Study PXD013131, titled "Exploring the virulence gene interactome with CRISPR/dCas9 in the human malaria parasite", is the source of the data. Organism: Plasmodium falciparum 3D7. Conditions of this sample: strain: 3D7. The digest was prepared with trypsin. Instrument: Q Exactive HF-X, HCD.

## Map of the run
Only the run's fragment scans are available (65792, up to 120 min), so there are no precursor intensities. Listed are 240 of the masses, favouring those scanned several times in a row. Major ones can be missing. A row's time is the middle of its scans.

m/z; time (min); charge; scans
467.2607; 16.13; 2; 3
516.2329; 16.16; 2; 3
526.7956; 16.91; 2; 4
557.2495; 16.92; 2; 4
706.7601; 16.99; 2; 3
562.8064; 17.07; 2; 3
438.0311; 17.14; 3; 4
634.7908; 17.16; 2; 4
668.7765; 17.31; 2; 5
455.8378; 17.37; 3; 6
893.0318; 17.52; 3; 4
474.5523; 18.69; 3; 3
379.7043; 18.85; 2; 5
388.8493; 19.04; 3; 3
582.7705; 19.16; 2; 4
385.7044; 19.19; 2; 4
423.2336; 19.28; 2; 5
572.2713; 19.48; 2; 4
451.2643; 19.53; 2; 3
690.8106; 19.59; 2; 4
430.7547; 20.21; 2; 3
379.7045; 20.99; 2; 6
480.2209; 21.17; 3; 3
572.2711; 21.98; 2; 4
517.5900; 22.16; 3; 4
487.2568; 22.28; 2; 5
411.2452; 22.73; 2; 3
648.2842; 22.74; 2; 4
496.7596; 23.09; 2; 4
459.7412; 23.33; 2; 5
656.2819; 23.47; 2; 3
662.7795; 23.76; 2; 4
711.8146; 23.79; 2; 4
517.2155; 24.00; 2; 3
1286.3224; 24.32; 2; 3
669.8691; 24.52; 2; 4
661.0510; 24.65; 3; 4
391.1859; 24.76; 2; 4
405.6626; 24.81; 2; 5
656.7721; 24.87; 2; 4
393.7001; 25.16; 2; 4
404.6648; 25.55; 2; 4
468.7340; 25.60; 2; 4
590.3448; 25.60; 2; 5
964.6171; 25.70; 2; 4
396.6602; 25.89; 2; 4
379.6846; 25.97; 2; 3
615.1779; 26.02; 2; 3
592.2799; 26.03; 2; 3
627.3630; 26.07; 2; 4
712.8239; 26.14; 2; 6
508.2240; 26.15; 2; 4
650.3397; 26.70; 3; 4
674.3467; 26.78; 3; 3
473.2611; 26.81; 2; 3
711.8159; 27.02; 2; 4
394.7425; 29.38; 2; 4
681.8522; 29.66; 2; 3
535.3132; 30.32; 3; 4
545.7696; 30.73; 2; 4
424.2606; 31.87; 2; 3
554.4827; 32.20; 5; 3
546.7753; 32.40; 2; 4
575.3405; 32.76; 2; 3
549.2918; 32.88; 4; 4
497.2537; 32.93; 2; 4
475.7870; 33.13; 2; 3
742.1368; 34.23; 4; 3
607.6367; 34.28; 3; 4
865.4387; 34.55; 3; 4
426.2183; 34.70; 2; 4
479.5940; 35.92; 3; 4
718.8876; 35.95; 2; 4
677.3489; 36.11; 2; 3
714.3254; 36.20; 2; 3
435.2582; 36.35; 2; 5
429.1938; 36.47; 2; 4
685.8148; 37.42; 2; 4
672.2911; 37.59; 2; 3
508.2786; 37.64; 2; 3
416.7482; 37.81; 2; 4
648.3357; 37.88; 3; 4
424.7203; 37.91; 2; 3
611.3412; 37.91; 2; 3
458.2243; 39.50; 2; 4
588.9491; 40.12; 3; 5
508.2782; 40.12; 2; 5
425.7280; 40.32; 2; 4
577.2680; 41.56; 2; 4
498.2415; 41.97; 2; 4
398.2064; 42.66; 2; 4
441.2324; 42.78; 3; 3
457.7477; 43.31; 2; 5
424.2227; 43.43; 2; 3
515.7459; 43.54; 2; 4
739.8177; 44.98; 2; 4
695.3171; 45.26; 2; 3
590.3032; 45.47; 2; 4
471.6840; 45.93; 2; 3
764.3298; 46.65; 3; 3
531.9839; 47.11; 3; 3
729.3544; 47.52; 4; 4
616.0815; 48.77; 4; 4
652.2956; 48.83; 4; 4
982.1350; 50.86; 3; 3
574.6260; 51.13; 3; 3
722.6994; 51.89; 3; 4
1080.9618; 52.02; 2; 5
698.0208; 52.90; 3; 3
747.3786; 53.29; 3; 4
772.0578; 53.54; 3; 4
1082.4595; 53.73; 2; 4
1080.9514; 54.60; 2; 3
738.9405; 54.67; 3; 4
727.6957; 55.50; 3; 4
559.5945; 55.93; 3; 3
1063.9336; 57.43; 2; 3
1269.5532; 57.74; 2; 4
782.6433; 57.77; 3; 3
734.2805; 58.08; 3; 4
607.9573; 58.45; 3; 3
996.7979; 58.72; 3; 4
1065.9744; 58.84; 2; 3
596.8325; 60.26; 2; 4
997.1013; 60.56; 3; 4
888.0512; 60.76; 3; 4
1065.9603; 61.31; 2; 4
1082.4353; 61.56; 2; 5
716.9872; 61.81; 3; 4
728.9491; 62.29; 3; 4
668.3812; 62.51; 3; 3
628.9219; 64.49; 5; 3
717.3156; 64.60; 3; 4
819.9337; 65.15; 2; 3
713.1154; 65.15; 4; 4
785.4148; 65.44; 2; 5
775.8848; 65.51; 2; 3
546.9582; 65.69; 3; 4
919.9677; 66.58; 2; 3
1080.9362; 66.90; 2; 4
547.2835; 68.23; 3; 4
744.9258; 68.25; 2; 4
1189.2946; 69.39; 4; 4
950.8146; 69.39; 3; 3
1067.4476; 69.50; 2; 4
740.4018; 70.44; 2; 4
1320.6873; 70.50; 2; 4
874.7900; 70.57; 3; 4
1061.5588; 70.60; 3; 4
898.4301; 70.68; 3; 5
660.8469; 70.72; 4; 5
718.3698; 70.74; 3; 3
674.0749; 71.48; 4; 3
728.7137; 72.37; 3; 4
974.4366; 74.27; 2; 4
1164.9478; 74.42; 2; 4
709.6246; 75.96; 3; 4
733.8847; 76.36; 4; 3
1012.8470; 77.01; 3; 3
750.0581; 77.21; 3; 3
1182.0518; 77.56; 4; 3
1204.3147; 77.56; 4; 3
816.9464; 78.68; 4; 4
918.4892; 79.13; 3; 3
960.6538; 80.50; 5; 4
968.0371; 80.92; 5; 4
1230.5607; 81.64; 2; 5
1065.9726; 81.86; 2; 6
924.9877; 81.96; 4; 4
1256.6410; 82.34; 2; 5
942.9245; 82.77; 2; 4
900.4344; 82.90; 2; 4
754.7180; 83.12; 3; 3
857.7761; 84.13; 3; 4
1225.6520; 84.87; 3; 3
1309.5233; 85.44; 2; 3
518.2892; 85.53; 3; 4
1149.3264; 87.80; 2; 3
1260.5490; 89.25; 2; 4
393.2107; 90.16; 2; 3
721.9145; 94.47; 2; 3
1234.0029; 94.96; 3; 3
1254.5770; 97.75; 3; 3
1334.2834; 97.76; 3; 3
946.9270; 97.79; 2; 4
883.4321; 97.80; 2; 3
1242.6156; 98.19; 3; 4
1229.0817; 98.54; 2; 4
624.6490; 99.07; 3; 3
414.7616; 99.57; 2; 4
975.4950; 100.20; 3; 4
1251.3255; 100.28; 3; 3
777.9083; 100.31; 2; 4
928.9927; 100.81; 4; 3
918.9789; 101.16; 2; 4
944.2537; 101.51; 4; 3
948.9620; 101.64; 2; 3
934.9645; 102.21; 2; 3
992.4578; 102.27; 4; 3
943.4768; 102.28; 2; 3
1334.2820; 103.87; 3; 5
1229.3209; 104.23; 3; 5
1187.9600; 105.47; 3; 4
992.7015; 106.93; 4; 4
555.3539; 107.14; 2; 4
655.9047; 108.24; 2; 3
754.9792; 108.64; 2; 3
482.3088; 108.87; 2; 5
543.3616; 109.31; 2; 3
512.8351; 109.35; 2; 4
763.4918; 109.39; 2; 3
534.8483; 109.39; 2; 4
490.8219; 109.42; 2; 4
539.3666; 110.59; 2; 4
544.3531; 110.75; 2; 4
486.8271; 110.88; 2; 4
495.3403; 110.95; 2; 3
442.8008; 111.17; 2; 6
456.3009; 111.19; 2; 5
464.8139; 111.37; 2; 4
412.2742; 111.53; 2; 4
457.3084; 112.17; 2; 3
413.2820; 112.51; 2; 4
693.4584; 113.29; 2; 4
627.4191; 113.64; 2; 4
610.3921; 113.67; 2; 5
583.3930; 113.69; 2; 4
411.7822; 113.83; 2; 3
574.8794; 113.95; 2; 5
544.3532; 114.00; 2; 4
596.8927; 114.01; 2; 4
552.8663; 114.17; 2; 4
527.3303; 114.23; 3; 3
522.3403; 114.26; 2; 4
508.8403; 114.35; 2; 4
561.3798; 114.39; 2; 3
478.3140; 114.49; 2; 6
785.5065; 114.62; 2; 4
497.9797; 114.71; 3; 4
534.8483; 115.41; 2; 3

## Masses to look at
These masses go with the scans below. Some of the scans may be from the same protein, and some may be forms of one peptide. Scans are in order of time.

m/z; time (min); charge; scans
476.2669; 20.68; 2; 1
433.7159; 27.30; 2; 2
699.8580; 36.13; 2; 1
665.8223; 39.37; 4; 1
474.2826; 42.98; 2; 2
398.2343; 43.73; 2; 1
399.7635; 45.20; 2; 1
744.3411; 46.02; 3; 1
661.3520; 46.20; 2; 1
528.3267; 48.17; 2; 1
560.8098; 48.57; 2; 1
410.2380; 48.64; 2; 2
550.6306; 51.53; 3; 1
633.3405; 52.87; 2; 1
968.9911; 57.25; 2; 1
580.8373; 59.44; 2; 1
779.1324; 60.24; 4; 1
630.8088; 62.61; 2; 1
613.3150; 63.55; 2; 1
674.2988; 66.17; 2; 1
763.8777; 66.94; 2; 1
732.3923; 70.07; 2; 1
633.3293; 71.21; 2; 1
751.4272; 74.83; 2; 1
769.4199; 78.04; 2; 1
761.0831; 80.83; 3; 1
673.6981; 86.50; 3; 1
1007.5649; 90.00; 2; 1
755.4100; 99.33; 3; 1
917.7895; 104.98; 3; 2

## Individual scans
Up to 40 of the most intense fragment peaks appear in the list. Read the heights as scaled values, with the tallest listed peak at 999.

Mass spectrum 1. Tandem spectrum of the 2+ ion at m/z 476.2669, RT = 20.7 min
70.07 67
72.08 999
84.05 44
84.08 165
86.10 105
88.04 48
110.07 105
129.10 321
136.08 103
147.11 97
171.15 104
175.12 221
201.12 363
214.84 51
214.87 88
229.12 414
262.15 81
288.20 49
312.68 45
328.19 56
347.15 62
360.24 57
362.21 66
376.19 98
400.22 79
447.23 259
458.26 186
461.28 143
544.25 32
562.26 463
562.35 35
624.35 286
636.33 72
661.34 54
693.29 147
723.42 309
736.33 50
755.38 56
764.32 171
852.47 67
Marked peaks:
175.12  y1+
360.24  y3+
461.28  y4+
624.35  y5+
312.68  y5++
723.42  y6+
362.21  y6++
852.47  y7+
229.12  b2+
328.19  b3+
201.12  a2+
72.08  V immonium
84.05  E-H2O immonium
84.08  K-NH3 immonium
136.08  Y immonium
Best match: VEVYTGKR
Conf.: very high, 99%
Other contenders: -
From: RNA-binding protein, putative (PF3D7_1360900.1, C0H5J5)

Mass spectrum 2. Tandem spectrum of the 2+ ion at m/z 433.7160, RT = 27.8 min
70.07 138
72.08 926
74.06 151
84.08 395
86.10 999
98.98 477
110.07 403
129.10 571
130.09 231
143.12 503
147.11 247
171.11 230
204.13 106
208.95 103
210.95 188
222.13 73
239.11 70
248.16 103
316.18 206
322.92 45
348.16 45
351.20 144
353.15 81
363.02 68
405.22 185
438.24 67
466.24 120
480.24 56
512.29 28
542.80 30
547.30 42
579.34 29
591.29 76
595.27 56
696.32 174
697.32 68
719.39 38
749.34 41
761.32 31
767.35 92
Marked peaks:
147.11  y1+
204.13  y2+
351.20  y3+
480.24  y4+
595.27  y5+
696.32  y6+
767.35  y7+
171.11  b2+
129.10  y1-H2O+
130.09  y1-NH3+
749.34  y7-H2O+
143.12  a2+
72.08  V immonium
74.06  T immonium
84.08  K-NH3 immonium
Best match: VATDEFGK
Conf.: very high, 99%
Other contenders: -
From: Polyadenylate-binding protein (PF3D7_1224300, Q8I5H4)

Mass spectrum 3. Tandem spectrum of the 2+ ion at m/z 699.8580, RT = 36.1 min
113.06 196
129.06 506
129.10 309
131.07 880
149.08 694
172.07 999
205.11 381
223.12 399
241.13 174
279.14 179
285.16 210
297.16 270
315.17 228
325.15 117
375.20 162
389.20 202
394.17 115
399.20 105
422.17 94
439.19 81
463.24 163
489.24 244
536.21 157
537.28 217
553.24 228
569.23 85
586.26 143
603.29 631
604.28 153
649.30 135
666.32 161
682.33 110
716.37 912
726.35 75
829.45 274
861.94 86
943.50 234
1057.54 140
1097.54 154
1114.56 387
Marked peaks:
375.20  y3+
489.24  y4+
603.29  y5+
716.37  y6+
829.45  y7+
943.50  y8+
1057.54  y9+
1114.56  y10+
172.07  b2+
285.16  b3+
129.10  y1-H2O+
586.26  y5-NH3+
1097.54  y10-NH3+
325.15  b4-NH3+
439.19  b5-NH3+
553.24  b6-NH3+
666.32  b7-NH3+
399.20  int. NLGN
Best match: GNLGNNILNNNNK
Conf.: very high, 99%
Other contenders: -
From: RNA helicase (PF3D7_0209800, Q9TY94)

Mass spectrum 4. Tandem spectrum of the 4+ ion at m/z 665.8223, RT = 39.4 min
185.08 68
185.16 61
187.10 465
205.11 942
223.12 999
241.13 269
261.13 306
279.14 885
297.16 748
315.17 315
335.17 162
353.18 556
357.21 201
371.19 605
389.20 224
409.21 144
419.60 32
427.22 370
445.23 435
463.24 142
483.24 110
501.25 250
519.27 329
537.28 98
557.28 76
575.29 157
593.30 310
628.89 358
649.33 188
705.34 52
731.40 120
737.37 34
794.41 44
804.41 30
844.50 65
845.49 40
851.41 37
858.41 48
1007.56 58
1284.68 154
Marked peaks:
731.40  y6+
844.50  y7+
1007.56  y8+
737.37  y12++
794.41  y13++
851.41  y14++
858.41  b8+
357.21  y6-H2O++
Best match: KNVNNSSNTNNVDDHYITVQDIR
Conf.: high, 90%
Other contenders: -
From: Uncharacterized protein (PF3D7_1014900, Q8IJP6)

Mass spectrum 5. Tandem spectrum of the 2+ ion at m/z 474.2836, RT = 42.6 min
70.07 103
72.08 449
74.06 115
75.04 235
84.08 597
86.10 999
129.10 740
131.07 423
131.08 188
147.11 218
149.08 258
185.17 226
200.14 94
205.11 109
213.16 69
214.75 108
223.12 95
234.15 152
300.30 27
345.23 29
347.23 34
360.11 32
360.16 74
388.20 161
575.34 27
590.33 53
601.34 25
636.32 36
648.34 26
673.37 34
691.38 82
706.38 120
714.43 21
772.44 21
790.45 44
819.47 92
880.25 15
Marked peaks:
147.11  y1+
234.15  y2+
347.23  y3+
575.34  y5+
706.38  y6+
819.47  y7+
601.34  b5+
714.43  b6+
129.10  y1-H2O+
360.16  int. LMD
84.08  K-NH3 immonium
86.10  L/I immonium
Best match: KLMDLISK
Conf.: very high, 99%
Other contenders: -
From: Endoplasmin, putative (PF3D7_1222300, Q8I0V4)

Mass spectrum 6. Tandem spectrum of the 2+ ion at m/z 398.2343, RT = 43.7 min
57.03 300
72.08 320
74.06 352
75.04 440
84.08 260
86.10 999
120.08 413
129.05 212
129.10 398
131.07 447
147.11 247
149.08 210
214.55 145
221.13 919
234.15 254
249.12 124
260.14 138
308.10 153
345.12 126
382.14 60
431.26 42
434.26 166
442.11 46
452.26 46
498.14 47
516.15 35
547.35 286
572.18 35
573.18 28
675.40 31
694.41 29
Marked peaks:
147.11  y1+
234.15  y2+
434.26  y4+
547.35  y5+
694.41  y6+
249.12  b2+
129.10  y1-H2O+
74.06  a1+
221.13  a2+
84.08  K-NH3 immonium
86.10  L/I immonium
120.08  F immonium
Best match: TFLSISK
Conf.: very high, 99%
Other contenders: -
From: Ras-related protein Rab-11B (PF3D7_1340700, C0H5G2)

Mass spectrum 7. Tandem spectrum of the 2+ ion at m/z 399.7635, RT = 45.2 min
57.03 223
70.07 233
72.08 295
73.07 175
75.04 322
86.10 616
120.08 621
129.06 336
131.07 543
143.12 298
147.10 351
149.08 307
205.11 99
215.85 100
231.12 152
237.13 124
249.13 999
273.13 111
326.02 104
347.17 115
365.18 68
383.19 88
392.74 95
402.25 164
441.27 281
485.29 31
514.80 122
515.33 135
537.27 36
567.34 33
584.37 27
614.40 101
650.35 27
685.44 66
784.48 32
Marked peaks:
402.25  y4+
515.33  y5+
614.40  y6+
685.44  y7+
72.08  V immonium
86.10  L/I immonium
Best match: IAVILGGR
Conf.: very high, 98%
Other contenders: -
From: ATP-dependent zinc metalloprotease FTSH, putative (PF3D7_1119600, Q8IIH1)

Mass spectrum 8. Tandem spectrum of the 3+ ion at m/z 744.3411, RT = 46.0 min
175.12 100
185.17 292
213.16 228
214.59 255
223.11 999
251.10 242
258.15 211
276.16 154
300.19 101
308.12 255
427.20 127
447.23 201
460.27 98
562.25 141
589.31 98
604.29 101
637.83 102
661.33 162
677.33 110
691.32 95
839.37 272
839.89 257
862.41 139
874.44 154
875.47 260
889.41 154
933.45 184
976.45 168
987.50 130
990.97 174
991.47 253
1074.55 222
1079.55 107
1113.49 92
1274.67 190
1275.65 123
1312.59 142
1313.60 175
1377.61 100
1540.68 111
Marked peaks:
276.16  y2+
460.27  y4+
589.31  y5+
875.47  y8+
1377.61  y12+
1540.68  y13+
839.37  y14++
990.97  y17++
251.10  b2+
308.12  b3+
691.32  b6+
258.15  y2-H2O+
987.50  y9-NH3+
223.11  a2+
991.47  y17++ 13C
Best match: SYGFVHYEDEESAKEAIEK
Conf.: very high, 99%
Other contenders: -
From: Polyadenylate-binding protein (PF3D7_1224300, Q8I5H4)

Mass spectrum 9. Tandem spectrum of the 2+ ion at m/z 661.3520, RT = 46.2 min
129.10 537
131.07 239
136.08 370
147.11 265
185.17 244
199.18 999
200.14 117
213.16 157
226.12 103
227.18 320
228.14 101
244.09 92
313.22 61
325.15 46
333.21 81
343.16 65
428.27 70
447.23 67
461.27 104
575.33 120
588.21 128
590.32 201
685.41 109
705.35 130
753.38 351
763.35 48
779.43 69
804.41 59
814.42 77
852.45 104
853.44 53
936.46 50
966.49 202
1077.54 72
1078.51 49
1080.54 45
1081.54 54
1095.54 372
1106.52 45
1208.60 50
Marked peaks:
147.11  y1+
333.21  y3+
461.27  y4+
590.32  y5+
753.38  y6+
852.45  y7+
966.49  y8+
1095.54  y9+
227.18  b2+
129.10  y1-H2O+
1078.51  y9-NH3+
199.18  a2+
244.09  int. EN
325.15  int. ENV-H2O
343.16  int. ENV
136.08  Y immonium
Best match: LIENVYEQSVK
Conf.: very high, 99%
Other contenders: -
From: Ribosome-recycling factor (PF3D7_0420400, Q8IFQ7)

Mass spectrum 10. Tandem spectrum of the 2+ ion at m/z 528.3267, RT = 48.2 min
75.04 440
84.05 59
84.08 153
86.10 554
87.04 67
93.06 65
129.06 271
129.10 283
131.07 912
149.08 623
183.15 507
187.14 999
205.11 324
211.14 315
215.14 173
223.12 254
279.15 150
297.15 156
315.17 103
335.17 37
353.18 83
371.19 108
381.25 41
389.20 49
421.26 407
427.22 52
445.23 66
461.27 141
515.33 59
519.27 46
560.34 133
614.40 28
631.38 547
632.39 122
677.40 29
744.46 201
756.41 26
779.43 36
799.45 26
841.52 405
Marked peaks:
461.27  y5+
560.34  y6+
631.38  y7+
744.46  y8+
841.52  y9+
421.26  y9++
215.14  b2+
129.10  y1-H2O+
187.14  a2+
315.17  int. VGGT
381.25  int. PLAV
84.08  K-NH3 immonium
86.10  L/I immonium
Best match: TIPLAVGGTVK
Conf.: very high, 99%
Other contenders: -
From: Ras-related protein Rab-11B (PF3D7_1340700, C0H5G2)

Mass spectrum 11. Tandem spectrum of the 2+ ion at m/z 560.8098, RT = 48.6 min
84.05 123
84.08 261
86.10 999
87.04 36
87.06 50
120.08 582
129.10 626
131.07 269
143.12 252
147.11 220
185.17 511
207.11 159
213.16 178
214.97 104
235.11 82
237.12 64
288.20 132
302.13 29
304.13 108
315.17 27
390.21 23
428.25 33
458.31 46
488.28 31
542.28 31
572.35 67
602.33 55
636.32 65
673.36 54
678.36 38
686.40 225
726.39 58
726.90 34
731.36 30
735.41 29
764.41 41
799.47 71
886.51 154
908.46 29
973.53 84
Marked peaks:
288.20  y2+
458.31  y4+
572.35  y5+
686.40  y6+
799.47  y7+
886.51  y8+
973.53  y9+
235.11  b2+
304.13  b3-H2O+
207.11  a2+
86.10  L/I immonium
87.06  N immonium
120.08  F immonium
Best match: FSSINNGILR
Conf.: very high, 99%
Other contenders: -
From: Uncharacterized protein (PF3D7_1014900, Q8IJP6)

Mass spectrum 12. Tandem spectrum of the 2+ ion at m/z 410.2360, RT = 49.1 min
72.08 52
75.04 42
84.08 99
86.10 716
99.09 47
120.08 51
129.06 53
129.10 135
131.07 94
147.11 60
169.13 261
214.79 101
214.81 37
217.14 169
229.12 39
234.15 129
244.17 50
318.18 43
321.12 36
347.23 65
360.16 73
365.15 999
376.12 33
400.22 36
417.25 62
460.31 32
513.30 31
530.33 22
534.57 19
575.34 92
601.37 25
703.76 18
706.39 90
Relative to scan 5, the neutral mass is about 128.10 Da lighter. Shared peaks include that scan's y1+, y2+, y3+, y5+ and y6+.
Marked peaks:
147.11  y1+
234.15  y2+
347.23  y3+
460.31  y4+
575.34  y5+
706.39  y6+
360.16  b3+
129.10  y1-H2O+
217.14  a2+
84.08  K-NH3 immonium
86.10  L/I immonium
Best match: LMDLISK
Conf.: very high, 98%
Other contenders: -
From: Endoplasmin, putative (PF3D7_1222300, Q8I0V4)

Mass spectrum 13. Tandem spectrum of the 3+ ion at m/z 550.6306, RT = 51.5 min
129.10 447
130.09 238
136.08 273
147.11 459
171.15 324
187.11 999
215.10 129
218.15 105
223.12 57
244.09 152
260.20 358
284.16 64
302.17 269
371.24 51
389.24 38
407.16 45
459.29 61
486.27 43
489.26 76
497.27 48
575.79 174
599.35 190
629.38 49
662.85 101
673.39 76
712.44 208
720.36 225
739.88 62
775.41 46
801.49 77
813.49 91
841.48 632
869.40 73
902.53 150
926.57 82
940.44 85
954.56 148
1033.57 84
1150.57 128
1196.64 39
Marked peaks: no assignments
Best match: none found

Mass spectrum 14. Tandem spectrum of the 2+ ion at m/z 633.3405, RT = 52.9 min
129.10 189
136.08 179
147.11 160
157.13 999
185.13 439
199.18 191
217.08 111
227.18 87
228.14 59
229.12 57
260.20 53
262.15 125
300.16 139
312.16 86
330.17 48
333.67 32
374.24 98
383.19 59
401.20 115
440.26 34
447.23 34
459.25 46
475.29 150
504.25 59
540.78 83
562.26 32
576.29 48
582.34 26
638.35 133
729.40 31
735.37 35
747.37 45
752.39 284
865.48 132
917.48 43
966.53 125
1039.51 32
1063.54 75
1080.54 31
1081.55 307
Marked peaks:
147.11  y1+
260.20  y2+
374.24  y3+
475.29  y4+
638.35  y5+
752.39  y6+
865.48  y7+
966.53  y8+
1081.55  y9+
185.13  b2+
300.16  b3+
401.20  b4+
129.10  y1-H2O+
735.37  y6-NH3+
1063.54  y9-H2O+
383.19  b4-H2O+
157.13  a2+
217.08  int. DT
228.14  int. LN
229.12  int. LD
312.16  int. LDT-H2O
330.17  int. LDT
136.08  Y immonium
Best match: ALDTLNYTNIK
Conf.: very high, 99%
Other contenders: -
From: Polyadenylate-binding protein (PF3D7_1224300, Q8I5H4)

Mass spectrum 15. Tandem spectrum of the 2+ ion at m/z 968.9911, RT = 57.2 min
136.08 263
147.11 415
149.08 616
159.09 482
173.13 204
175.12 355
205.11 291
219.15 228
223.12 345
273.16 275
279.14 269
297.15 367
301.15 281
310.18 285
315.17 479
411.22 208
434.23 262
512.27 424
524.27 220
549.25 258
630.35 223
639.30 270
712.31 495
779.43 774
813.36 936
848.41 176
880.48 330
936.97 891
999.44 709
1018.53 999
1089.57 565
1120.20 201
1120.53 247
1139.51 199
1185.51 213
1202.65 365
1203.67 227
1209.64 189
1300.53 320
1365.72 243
Marked peaks:
175.12  y1+
630.35  y5+
1018.53  y8+
1089.57  y9+
1202.65  y10+
1365.72  y11+
315.17  b3+
848.41  b7+
297.15  b3-H2O+
136.08  Y immonium
Best match: KGEEQYLAPQYLNIDR
Conf.: high, 90%
Other contenders: -
From: RNA-binding protein, putative (PF3D7_1360900.1, C0H5J5)

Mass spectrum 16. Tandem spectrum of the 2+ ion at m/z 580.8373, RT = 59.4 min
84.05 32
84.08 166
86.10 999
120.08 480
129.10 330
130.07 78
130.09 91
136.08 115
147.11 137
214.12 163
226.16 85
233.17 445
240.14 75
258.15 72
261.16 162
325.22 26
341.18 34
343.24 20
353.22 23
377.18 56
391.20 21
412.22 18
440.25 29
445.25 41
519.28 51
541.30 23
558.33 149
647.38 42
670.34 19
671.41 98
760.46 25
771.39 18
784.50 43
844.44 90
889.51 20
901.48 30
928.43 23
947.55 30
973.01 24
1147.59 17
Marked peaks:
147.11  y1+
261.16  y2+
558.33  y5+
671.41  y6+
784.50  y7+
947.55  y8+
214.12  b2+
377.18  b3+
129.10  y1-H2O+
130.09  y1-NH3+
541.30  y5-NH3+
391.20  int. NYI
84.08  K-NH3 immonium
86.10  L/I immonium
136.08  Y immonium
Best match: VNYILPSLNK
Conf.: very high, 99%
Other contenders: -
From: Uncharacterized protein (PF3D7_1014900, Q8IJP6)
Likely also present: IFIGSIPKDVTEEELKTEAAK, charge 4, m/z 580.32; its peaks: y5+ 519.28, y6+ 647.38, y7+ 760.46, y8+ 889.51, y10+ 1147.59

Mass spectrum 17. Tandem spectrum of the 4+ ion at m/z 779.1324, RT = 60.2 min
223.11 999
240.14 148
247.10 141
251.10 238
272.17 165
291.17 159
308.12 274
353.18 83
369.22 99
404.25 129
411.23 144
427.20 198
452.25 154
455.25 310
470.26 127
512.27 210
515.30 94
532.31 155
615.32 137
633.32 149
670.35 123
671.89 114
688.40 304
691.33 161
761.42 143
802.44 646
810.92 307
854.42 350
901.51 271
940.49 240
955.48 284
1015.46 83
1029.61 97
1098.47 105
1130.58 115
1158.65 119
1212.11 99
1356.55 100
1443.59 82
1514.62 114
Compared with scan 8, this peptide measures about 882.50 Da heavier. The peaks in common include that scan's b2+, b3+ and b6+. Moved by the same mass: that scan's y2+ to 1158.65 (y11+ here).
Marked peaks:
291.17  y3+
404.25  y4+
532.31  y5+
688.40  y7+
802.44  y8+
901.51  y9+
1029.61  y10+
515.30  y10++
1158.65  y11+
671.89  y13++
1130.58  y21++
1212.11  y22++
251.10  b2+
308.12  b3+
691.33  b6+
1098.47  b9+
1356.55  b11+
1443.59  b12+
1514.62  b13+
223.11  a2+
Best match: SYGFVHYEDEESAKEAIEKVNGVQLGSK
Conf.: very high, 99%
Other contenders: -
From: Polyadenylate-binding protein (PF3D7_1224300, Q8I5H4)

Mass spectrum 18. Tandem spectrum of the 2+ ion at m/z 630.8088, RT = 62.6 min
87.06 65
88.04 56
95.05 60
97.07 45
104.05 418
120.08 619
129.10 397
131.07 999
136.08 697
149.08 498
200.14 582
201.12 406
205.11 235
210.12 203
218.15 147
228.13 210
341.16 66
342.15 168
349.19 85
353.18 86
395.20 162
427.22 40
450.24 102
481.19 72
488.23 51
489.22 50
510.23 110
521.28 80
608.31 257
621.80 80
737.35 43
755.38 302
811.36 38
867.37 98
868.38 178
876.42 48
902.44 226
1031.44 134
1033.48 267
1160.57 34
Marked peaks:
218.15  y2+
349.19  y3+
450.24  y4+
521.28  y5+
608.31  y6+
755.38  y7+
902.44  y8+
1033.48  y9+
228.13  b2+
129.10  y1-H2O+
201.12  y2-NH3+
210.12  b2-H2O+
341.16  b3-H2O+
342.15  b3-NH3+
488.23  b4-H2O+
489.22  b4-NH3+
200.14  a2+
621.80  precursor-H2O++
104.05  M immonium
120.08  F immonium
Best match: QVMFFSATMAK
Conf.: very high, 99%
Other contenders: -
From: RNA helicase (PF3D7_0209800, Q9TY94)

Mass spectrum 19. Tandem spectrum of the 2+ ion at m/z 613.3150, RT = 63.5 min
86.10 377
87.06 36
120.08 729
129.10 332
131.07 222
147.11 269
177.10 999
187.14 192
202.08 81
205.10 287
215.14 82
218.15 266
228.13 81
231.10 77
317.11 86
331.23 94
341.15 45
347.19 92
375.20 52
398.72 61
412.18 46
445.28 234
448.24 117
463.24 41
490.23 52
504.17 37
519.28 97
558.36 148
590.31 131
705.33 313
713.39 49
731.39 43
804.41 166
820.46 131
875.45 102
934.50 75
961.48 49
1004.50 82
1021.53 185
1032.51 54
Marked peaks:
147.11  y1+
218.15  y2+
331.23  y3+
445.28  y4+
558.36  y5+
820.46  y7+
934.50  y8+
1021.53  y9+
205.10  b2+
129.10  y1-H2O+
1004.50  y9-NH3+
504.17  b5-NH3+
177.10  a2+
202.08  int. SN
228.13  int. IN
317.11  int. SND
375.20  int. FIN
490.23  int. NDFI
86.10  L/I immonium
87.06  N immonium
120.08  F immonium
Best match: GFSNDFINIAK
Conf.: very high, 99%
Other contenders: -
From: protein disulfide-isomerase (PF3D7_1134100, Q8II23)
Likely also present: TLKGETTTEAVDAATAEK, charge 3, m/z 612.65; its peaks: b2+ 215.14, y3+ 347.19, y4+ 448.24, y5+ 519.28, y6+ 590.31, y8+ 804.41, y9+ 875.45, b9+ 961.48

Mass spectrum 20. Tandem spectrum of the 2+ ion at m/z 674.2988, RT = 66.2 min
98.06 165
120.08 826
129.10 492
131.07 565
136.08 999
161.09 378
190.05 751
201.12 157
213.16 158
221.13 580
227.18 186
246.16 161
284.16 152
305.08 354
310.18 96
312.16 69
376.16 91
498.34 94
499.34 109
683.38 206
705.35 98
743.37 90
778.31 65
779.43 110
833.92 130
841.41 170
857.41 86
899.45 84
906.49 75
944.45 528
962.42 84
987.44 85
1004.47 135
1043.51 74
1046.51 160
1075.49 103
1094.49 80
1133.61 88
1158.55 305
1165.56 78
Marked peaks:
743.37  y5+
857.41  y6+
944.45  y7+
1043.51  y8+
190.05  b1+
305.08  b2+
376.16  a3+
136.08  Y immonium
Best match: [Acetyl]-M[Oxidation]DVSNYEYLR
Conf.: very high, 99%
Other contenders: -
From: Multidrug resistance protein 2 (PF3D7_1447900, Q8IKZ6)

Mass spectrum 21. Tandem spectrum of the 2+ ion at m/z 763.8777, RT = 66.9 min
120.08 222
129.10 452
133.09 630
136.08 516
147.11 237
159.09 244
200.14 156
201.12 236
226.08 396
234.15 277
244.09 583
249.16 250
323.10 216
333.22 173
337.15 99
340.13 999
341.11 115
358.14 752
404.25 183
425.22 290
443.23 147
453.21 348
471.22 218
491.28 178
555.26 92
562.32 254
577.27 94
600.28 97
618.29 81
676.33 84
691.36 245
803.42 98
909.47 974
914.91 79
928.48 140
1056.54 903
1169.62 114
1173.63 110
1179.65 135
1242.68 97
Marked peaks:
147.11  y1+
234.15  y2+
333.22  y3+
404.25  y4+
491.28  y5+
562.32  y6+
691.36  y7+
909.47  y9+
1056.54  y10+
1169.62  y11+
244.09  b2+
358.14  b3+
471.22  b4+
618.29  b5+
129.10  y1-H2O+
226.08  b2-H2O+
340.13  b3-H2O+
341.11  b3-NH3+
453.21  b4-H2O+
600.28  b5-H2O+
443.23  a4+
120.08  F immonium
Best match: ENNLFFAEASAVSK
Conf.: very high, 99%
Other contenders: -
From: Ras-related protein Rab-11B (PF3D7_1340700, C0H5G2)

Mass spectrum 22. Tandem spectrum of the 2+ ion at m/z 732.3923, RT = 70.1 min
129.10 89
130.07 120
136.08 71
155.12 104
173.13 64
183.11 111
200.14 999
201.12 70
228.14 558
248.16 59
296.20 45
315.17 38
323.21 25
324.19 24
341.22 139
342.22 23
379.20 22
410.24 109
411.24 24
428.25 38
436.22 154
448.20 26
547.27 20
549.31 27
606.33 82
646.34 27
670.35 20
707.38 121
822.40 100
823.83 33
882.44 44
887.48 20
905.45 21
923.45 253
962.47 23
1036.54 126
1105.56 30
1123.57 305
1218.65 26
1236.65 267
Marked peaks:
248.16  y2+
379.20  y3+
436.22  y4+
549.31  y5+
606.33  y6+
707.38  y7+
822.40  y8+
923.45  y9+
1036.54  y10+
1123.57  y11+
1236.65  y12+
228.14  b2+
341.22  b3+
428.25  b4+
129.10  y1-H2O+
905.45  y9-H2O+
1105.56  y11-H2O+
1218.65  y12-H2O+
323.21  b3-H2O+
324.19  b3-NH3+
410.24  b4-H2O+
200.14  a2+
173.13  int. LS-CO
183.11  int. LS-H2O
201.12  int. LS
Best match: NILSITDTGIGMTK
Conf.: very high, 99%
Other contenders: -
From: Endoplasmin, putative (PF3D7_1222300, Q8I0V4)

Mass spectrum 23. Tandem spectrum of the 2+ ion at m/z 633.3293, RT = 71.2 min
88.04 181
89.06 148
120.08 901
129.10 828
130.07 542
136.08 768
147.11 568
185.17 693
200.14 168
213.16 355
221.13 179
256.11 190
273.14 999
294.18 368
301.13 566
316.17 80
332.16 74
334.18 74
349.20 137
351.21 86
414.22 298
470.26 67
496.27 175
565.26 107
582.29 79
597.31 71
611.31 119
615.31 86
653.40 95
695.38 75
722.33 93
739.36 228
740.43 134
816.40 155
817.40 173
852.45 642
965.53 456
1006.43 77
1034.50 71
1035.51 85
Marked peaks:
147.11  y1+
349.20  y3+
496.27  y4+
611.31  y5+
739.36  y6+
852.45  y7+
965.53  y8+
301.13  b2+
414.22  b3+
129.10  y1-H2O+
722.33  y6-NH3+
273.14  a2+
470.26  int. IIQD
88.04  D immonium
120.08  F immonium
Best match: NWIIQDFTTK
Conf.: very high, 99%
Other contenders: -
From: Transcription factor 25, putative (PF3D7_0506800, Q8I434)

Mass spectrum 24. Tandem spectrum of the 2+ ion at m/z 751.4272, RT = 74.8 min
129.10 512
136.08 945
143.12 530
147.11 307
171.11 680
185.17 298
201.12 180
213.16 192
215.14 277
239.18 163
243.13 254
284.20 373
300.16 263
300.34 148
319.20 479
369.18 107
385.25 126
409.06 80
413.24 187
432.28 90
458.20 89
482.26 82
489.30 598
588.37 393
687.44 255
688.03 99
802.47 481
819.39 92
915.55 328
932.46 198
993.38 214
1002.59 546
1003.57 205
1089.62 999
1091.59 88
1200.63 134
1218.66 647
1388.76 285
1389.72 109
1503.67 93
Marked peaks:
147.11  y1+
319.20  y3+
432.28  y4+
489.30  y5+
588.37  y6+
687.44  y7+
802.47  y8+
915.55  y9+
1002.59  y10+
1089.62  y11+
1218.66  y12+
1388.76  y14+
171.11  b2+
284.20  b3+
413.24  b4+
129.10  y1-H2O+
201.12  y2-NH3+
482.26  b5-H2O+
143.12  a2+
385.25  a4+
215.14  int. IT
243.13  int. IE
300.16  int. GIE
Best match: IGIESSLDVVGITAK
Conf.: very high, 99%
Other contenders: -
From: 26S proteasome regulatory subunit RPN3, putative (PF3D7_1338100, A0A5K1K9F3)

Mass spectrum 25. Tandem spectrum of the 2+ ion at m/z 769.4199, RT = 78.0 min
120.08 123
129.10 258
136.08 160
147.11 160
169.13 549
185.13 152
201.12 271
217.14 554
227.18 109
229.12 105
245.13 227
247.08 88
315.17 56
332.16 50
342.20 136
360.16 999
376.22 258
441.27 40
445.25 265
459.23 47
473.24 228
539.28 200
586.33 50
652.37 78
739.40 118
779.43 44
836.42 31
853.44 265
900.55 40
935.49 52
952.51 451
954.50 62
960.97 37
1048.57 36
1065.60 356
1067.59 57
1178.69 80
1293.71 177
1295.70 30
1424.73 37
Marked peaks:
147.11  y1+
376.22  y3+
539.28  y4+
652.37  y5+
739.40  y6+
853.44  y7+
952.51  y8+
1065.60  y9+
1178.69  y10+
1293.71  y11+
245.13  b2+
360.16  b3+
473.24  b4+
586.33  b5+
129.10  y1-H2O+
836.42  y7-NH3+
935.49  y8-NH3+
1048.57  y9-NH3+
217.14  a2+
332.16  a3+
445.25  a4+
201.12  int. SL
227.18  int. II
229.12  int. DI
247.08  int. MD
315.17  int. NSL
342.20  int. DII
441.27  int. DIIV
136.08  Y immonium
Best match: LMDIIVNSLYTQK
Conf.: very high, 99%
Other contenders: -
From: Endoplasmin, putative (PF3D7_1222300, Q8I0V4)

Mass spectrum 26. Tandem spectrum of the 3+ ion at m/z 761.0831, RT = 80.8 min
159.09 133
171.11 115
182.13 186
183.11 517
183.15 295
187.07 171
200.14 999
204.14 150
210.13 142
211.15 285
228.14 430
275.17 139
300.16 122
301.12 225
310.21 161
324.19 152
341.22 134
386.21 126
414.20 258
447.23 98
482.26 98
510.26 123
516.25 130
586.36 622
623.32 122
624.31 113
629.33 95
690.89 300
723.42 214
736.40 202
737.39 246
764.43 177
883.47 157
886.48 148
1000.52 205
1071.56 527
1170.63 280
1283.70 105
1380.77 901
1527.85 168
Marked peaks:
204.14  y2+
275.17  y3+
586.36  y6+
723.42  y7+
886.48  y8+
1000.52  y9+
1071.56  y10+
1170.63  y11+
1283.70  y12+
1380.77  y13+
690.89  y13++
1527.85  y14+
764.43  y14++
228.14  b2+
341.22  b3+
210.13  b2-H2O+
324.19  b3-NH3+
510.26  b5-NH3+
623.32  b6-H2O+
624.31  b6-NH3+
736.40  b7-H2O+
737.39  b7-NH3+
883.47  b8-H2O+
200.14  a2+
171.11  int. LG
183.15  int. PL-CO
187.07  int. GE
211.15  int. PL
300.16  int. LGE
301.12  int. GEN
310.21  int. PLV
414.20  int. LGEN
Best match: QVLGENLFPLVANYHPTLAGK
Conf.: very high, 99%
Other contenders: -
From: Polyadenylate-binding protein (PF3D7_1224300, Q8I5H4)

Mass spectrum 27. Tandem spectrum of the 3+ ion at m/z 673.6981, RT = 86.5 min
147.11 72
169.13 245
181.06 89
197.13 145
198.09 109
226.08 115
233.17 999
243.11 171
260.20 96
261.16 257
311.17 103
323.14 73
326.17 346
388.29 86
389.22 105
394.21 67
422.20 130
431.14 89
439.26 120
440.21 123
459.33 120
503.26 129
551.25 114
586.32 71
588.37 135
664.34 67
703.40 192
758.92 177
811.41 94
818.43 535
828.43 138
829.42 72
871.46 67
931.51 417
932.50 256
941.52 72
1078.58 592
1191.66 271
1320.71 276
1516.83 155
Marked peaks:
147.11  y1+
260.20  y2+
388.29  y3+
459.33  y4+
588.37  y5+
703.40  y6+
818.43  y7+
931.51  y8+
1078.58  y9+
1191.66  y10+
1320.71  y11+
1516.83  y13+
758.92  y13++
261.16  b2+
389.22  b3+
503.26  b4+
828.43  b7+
941.52  b8+
871.46  y15-NH3++
811.41  b7-NH3+
233.17  a2+
169.13  int. PV-CO
197.13  int. PV
243.11  int. QN
311.17  int. NPV
326.17  int. PVE
431.14  int. DDEA
439.26  int. PVEI
440.21  int. NPVE
586.32  int. PVEIF
Best match: FLQNPVEIFIDDEAKLK
Conf.: very high, 99%
Other contenders: -
From: RNA helicase (PF3D7_0209800, Q9TY94)

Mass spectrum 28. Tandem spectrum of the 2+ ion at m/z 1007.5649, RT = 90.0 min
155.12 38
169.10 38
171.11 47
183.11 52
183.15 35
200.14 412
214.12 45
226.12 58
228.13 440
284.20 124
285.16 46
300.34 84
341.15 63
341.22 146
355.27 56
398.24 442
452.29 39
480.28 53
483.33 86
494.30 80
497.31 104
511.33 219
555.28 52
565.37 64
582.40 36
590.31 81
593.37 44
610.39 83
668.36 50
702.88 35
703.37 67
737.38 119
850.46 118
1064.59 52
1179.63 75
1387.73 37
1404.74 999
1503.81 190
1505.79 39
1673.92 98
Marked peaks:
590.31  y5+
737.38  y6+
850.46  y7+
1064.59  y9+
1179.63  y10+
1404.74  y12+
702.88  y12++
1503.81  y13+
1673.92  y15+
228.13  b2+
341.22  b3+
398.24  b4+
511.33  b5+
610.39  b6+
494.30  b5-NH3+
593.37  b6-NH3+
200.14  a2+
483.33  a5+
582.40  a6+
171.11  int. IG
226.12  int. PQ
284.20  int. IIG
341.15  int. PQD
555.28  int. PQDTI
668.36  int. PQDTIL
Best match: NIIGIVPQDTILFNESIK
Conf.: very high, 99%
Other contenders: -
From: Multidrug resistance protein 2 (PF3D7_1447900, Q8IKZ6)

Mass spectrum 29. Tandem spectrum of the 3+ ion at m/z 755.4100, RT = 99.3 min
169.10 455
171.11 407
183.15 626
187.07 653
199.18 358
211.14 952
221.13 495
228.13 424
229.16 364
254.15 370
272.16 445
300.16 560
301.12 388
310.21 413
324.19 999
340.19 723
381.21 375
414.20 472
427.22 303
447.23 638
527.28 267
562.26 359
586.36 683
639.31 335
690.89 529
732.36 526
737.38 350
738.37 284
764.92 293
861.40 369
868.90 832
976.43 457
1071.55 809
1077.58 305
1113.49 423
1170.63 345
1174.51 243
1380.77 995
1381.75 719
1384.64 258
Marked peaks:
586.36  y6+
1071.55  y10+
1170.63  y11+
1380.77  y13+
690.89  y13++
228.13  b2+
527.28  b5+
737.38  b7+
324.19  b3-NH3+
381.21  b4-NH3+
1077.58  b10-NH3+
300.16  int. LGE
310.21  int. PLV
Best match: QVLGEN[Ammonia-loss]LFPLVANYHPTLAGK
Conf.: very low, 35%
Other contenders: -
From: Polyadenylate-binding protein (PF3D7_1224300, Q8I5H4), if the peptide is right

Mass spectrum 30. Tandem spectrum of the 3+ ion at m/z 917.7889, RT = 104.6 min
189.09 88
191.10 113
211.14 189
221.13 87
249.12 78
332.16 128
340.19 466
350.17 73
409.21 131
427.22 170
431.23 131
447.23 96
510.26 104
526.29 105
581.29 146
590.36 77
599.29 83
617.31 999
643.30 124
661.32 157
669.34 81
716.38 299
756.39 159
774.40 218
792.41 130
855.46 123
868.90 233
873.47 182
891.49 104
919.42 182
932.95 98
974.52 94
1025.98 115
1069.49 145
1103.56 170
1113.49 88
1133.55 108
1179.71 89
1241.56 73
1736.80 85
Marked peaks: no assignments
Best match: TAVFVLSILQQLDTNENQDMQDTK
Conf.: low, 60%
Other contenders: -
From: RNA helicase (PF3D7_0209800, Q9TY94), if the peptide is right

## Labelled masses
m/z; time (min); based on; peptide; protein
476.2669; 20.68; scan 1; VEVYTGKR; RNA-binding protein, putative (C0H5J5)
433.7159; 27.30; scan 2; VATDEFGK; Polyadenylate-binding protein (Q8I5H4)
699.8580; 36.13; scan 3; GNLGNNILNNNNK; RNA helicase (Q9TY94)
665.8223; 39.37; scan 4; KNVNNSSNTNNVDDHYITVQDIR; Uncharacterized protein (Q8IJP6)
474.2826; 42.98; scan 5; KLMDLISK; Endoplasmin, putative (Q8I0V4)
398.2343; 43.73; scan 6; TFLSISK; Ras-related protein Rab-11B (C0H5G2)
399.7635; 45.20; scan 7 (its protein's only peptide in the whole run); IAVILGGR; ATP-dependent zinc metalloprotease FTSH, putative (Q8IIH1) (rests on one peptide)
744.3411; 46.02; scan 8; SYGFVHYEDEESAKEAIEK; Polyadenylate-binding protein (Q8I5H4)
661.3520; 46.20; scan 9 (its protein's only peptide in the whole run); LIENVYEQSVK; Ribosome-recycling factor (Q8IFQ7) (rests on one peptide)
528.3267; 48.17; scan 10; TIPLAVGGTVK; Ras-related protein Rab-11B (C0H5G2)
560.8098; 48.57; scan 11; FSSINNGILR; Uncharacterized protein (Q8IJP6)
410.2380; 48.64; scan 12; LMDLISK; Endoplasmin, putative (Q8I0V4)
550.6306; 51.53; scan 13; not assigned; -
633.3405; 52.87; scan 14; ALDTLNYTNIK; Polyadenylate-binding protein (Q8I5H4)
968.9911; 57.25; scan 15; KGEEQYLAPQYLNIDR; RNA-binding protein, putative (C0H5J5)
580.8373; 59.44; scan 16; VNYILPSLNK; Uncharacterized protein (Q8IJP6)
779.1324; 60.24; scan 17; SYGFVHYEDEESAKEAIEKVNGVQLGSK; Polyadenylate-binding protein (Q8I5H4)
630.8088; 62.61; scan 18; QVMFFSATMAK; RNA helicase (Q9TY94)
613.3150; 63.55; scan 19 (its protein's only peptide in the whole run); GFSNDFINIAK; protein disulfide-isomerase (Q8II23) (rests on one peptide)
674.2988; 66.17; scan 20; [Acetyl]-M[Oxidation]DVSNYEYLR; Multidrug resistance protein 2 (Q8IKZ6)
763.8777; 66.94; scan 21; ENNLFFAEASAVSK; Ras-related protein Rab-11B (C0H5G2)
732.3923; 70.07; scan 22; NILSITDTGIGMTK; Endoplasmin, putative (Q8I0V4)
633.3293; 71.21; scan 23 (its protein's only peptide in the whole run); NWIIQDFTTK; Transcription factor 25, putative (Q8I434) (rests on one peptide)
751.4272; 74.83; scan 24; IGIESSLDVVGITAK; 26S proteasome regulatory subunit RPN3, putative (A0A5K1K9F3)
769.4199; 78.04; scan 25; LMDIIVNSLYTQK; Endoplasmin, putative (Q8I0V4)
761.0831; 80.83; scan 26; QVLGENLFPLVANYHPTLAGK; Polyadenylate-binding protein (Q8I5H4)
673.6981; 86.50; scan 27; FLQNPVEIFIDDEAKLK; RNA helicase (Q9TY94)
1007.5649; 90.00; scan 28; NIIGIVPQDTILFNESIK; Multidrug resistance protein 2 (Q8IKZ6)
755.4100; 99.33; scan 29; QVLGEN[Ammonia-loss]LFPLVANYHPTLAGK (only a guess); Polyadenylate-binding protein (Q8I5H4), if the peptide is right
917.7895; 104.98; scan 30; TAVFVLSILQQLDTNENQDMQDTK (uncertain); RNA helicase (Q9TY94), if the peptide is right

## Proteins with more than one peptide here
- Scans 1 and 15: 2 peptides of RNA-binding protein, putative (PF3D7_1360900.1, C0H5J5). These scans cover residues 179-186 and 283-298 of its 389 residues.
- Scans 2, 8, 14, 17 and 26: 5 peptides of Polyadenylate-binding protein (PF3D7_1224300, Q8I5H4). These scans cover residues 73-83, 135-142, 145-172 and 817-837 of its 875 residues. Scan 29 may belong here too.
- Scans 3, 18 and 27: 3 peptides of RNA helicase (PF3D7_0209800, Q9TY94). These scans cover residues 29-41, 254-264 and 273-289 of its 457 residues. Scan 30 may belong here too.
- Scans 4, 11 and 16: 3 peptides of Uncharacterized protein (PF3D7_1014900, Q8IJP6). These scans cover residues 669-691, 1177-1186 and 1208-1217 of its 2279 residues.
- Scans 5, 12, 22 and 25: 4 peptides of Endoplasmin, putative (PF3D7_1222300, Q8I0V4). These scans cover residues 84-96, 142-155 and 259-266 of its 821 residues.
- Scans 6, 10 and 21: 3 peptides of Ras-related protein Rab-11B (PF3D7_1340700, C0H5G2). These scans cover residues 50-60, 97-103 and 148-161 of its 229 residues.
- Scans 20 and 28: 2 peptides of Multidrug resistance protein 2 (PF3D7_1447900, Q8IKZ6). These scans cover residues 1-10 and 761-778 of its 1024 residues.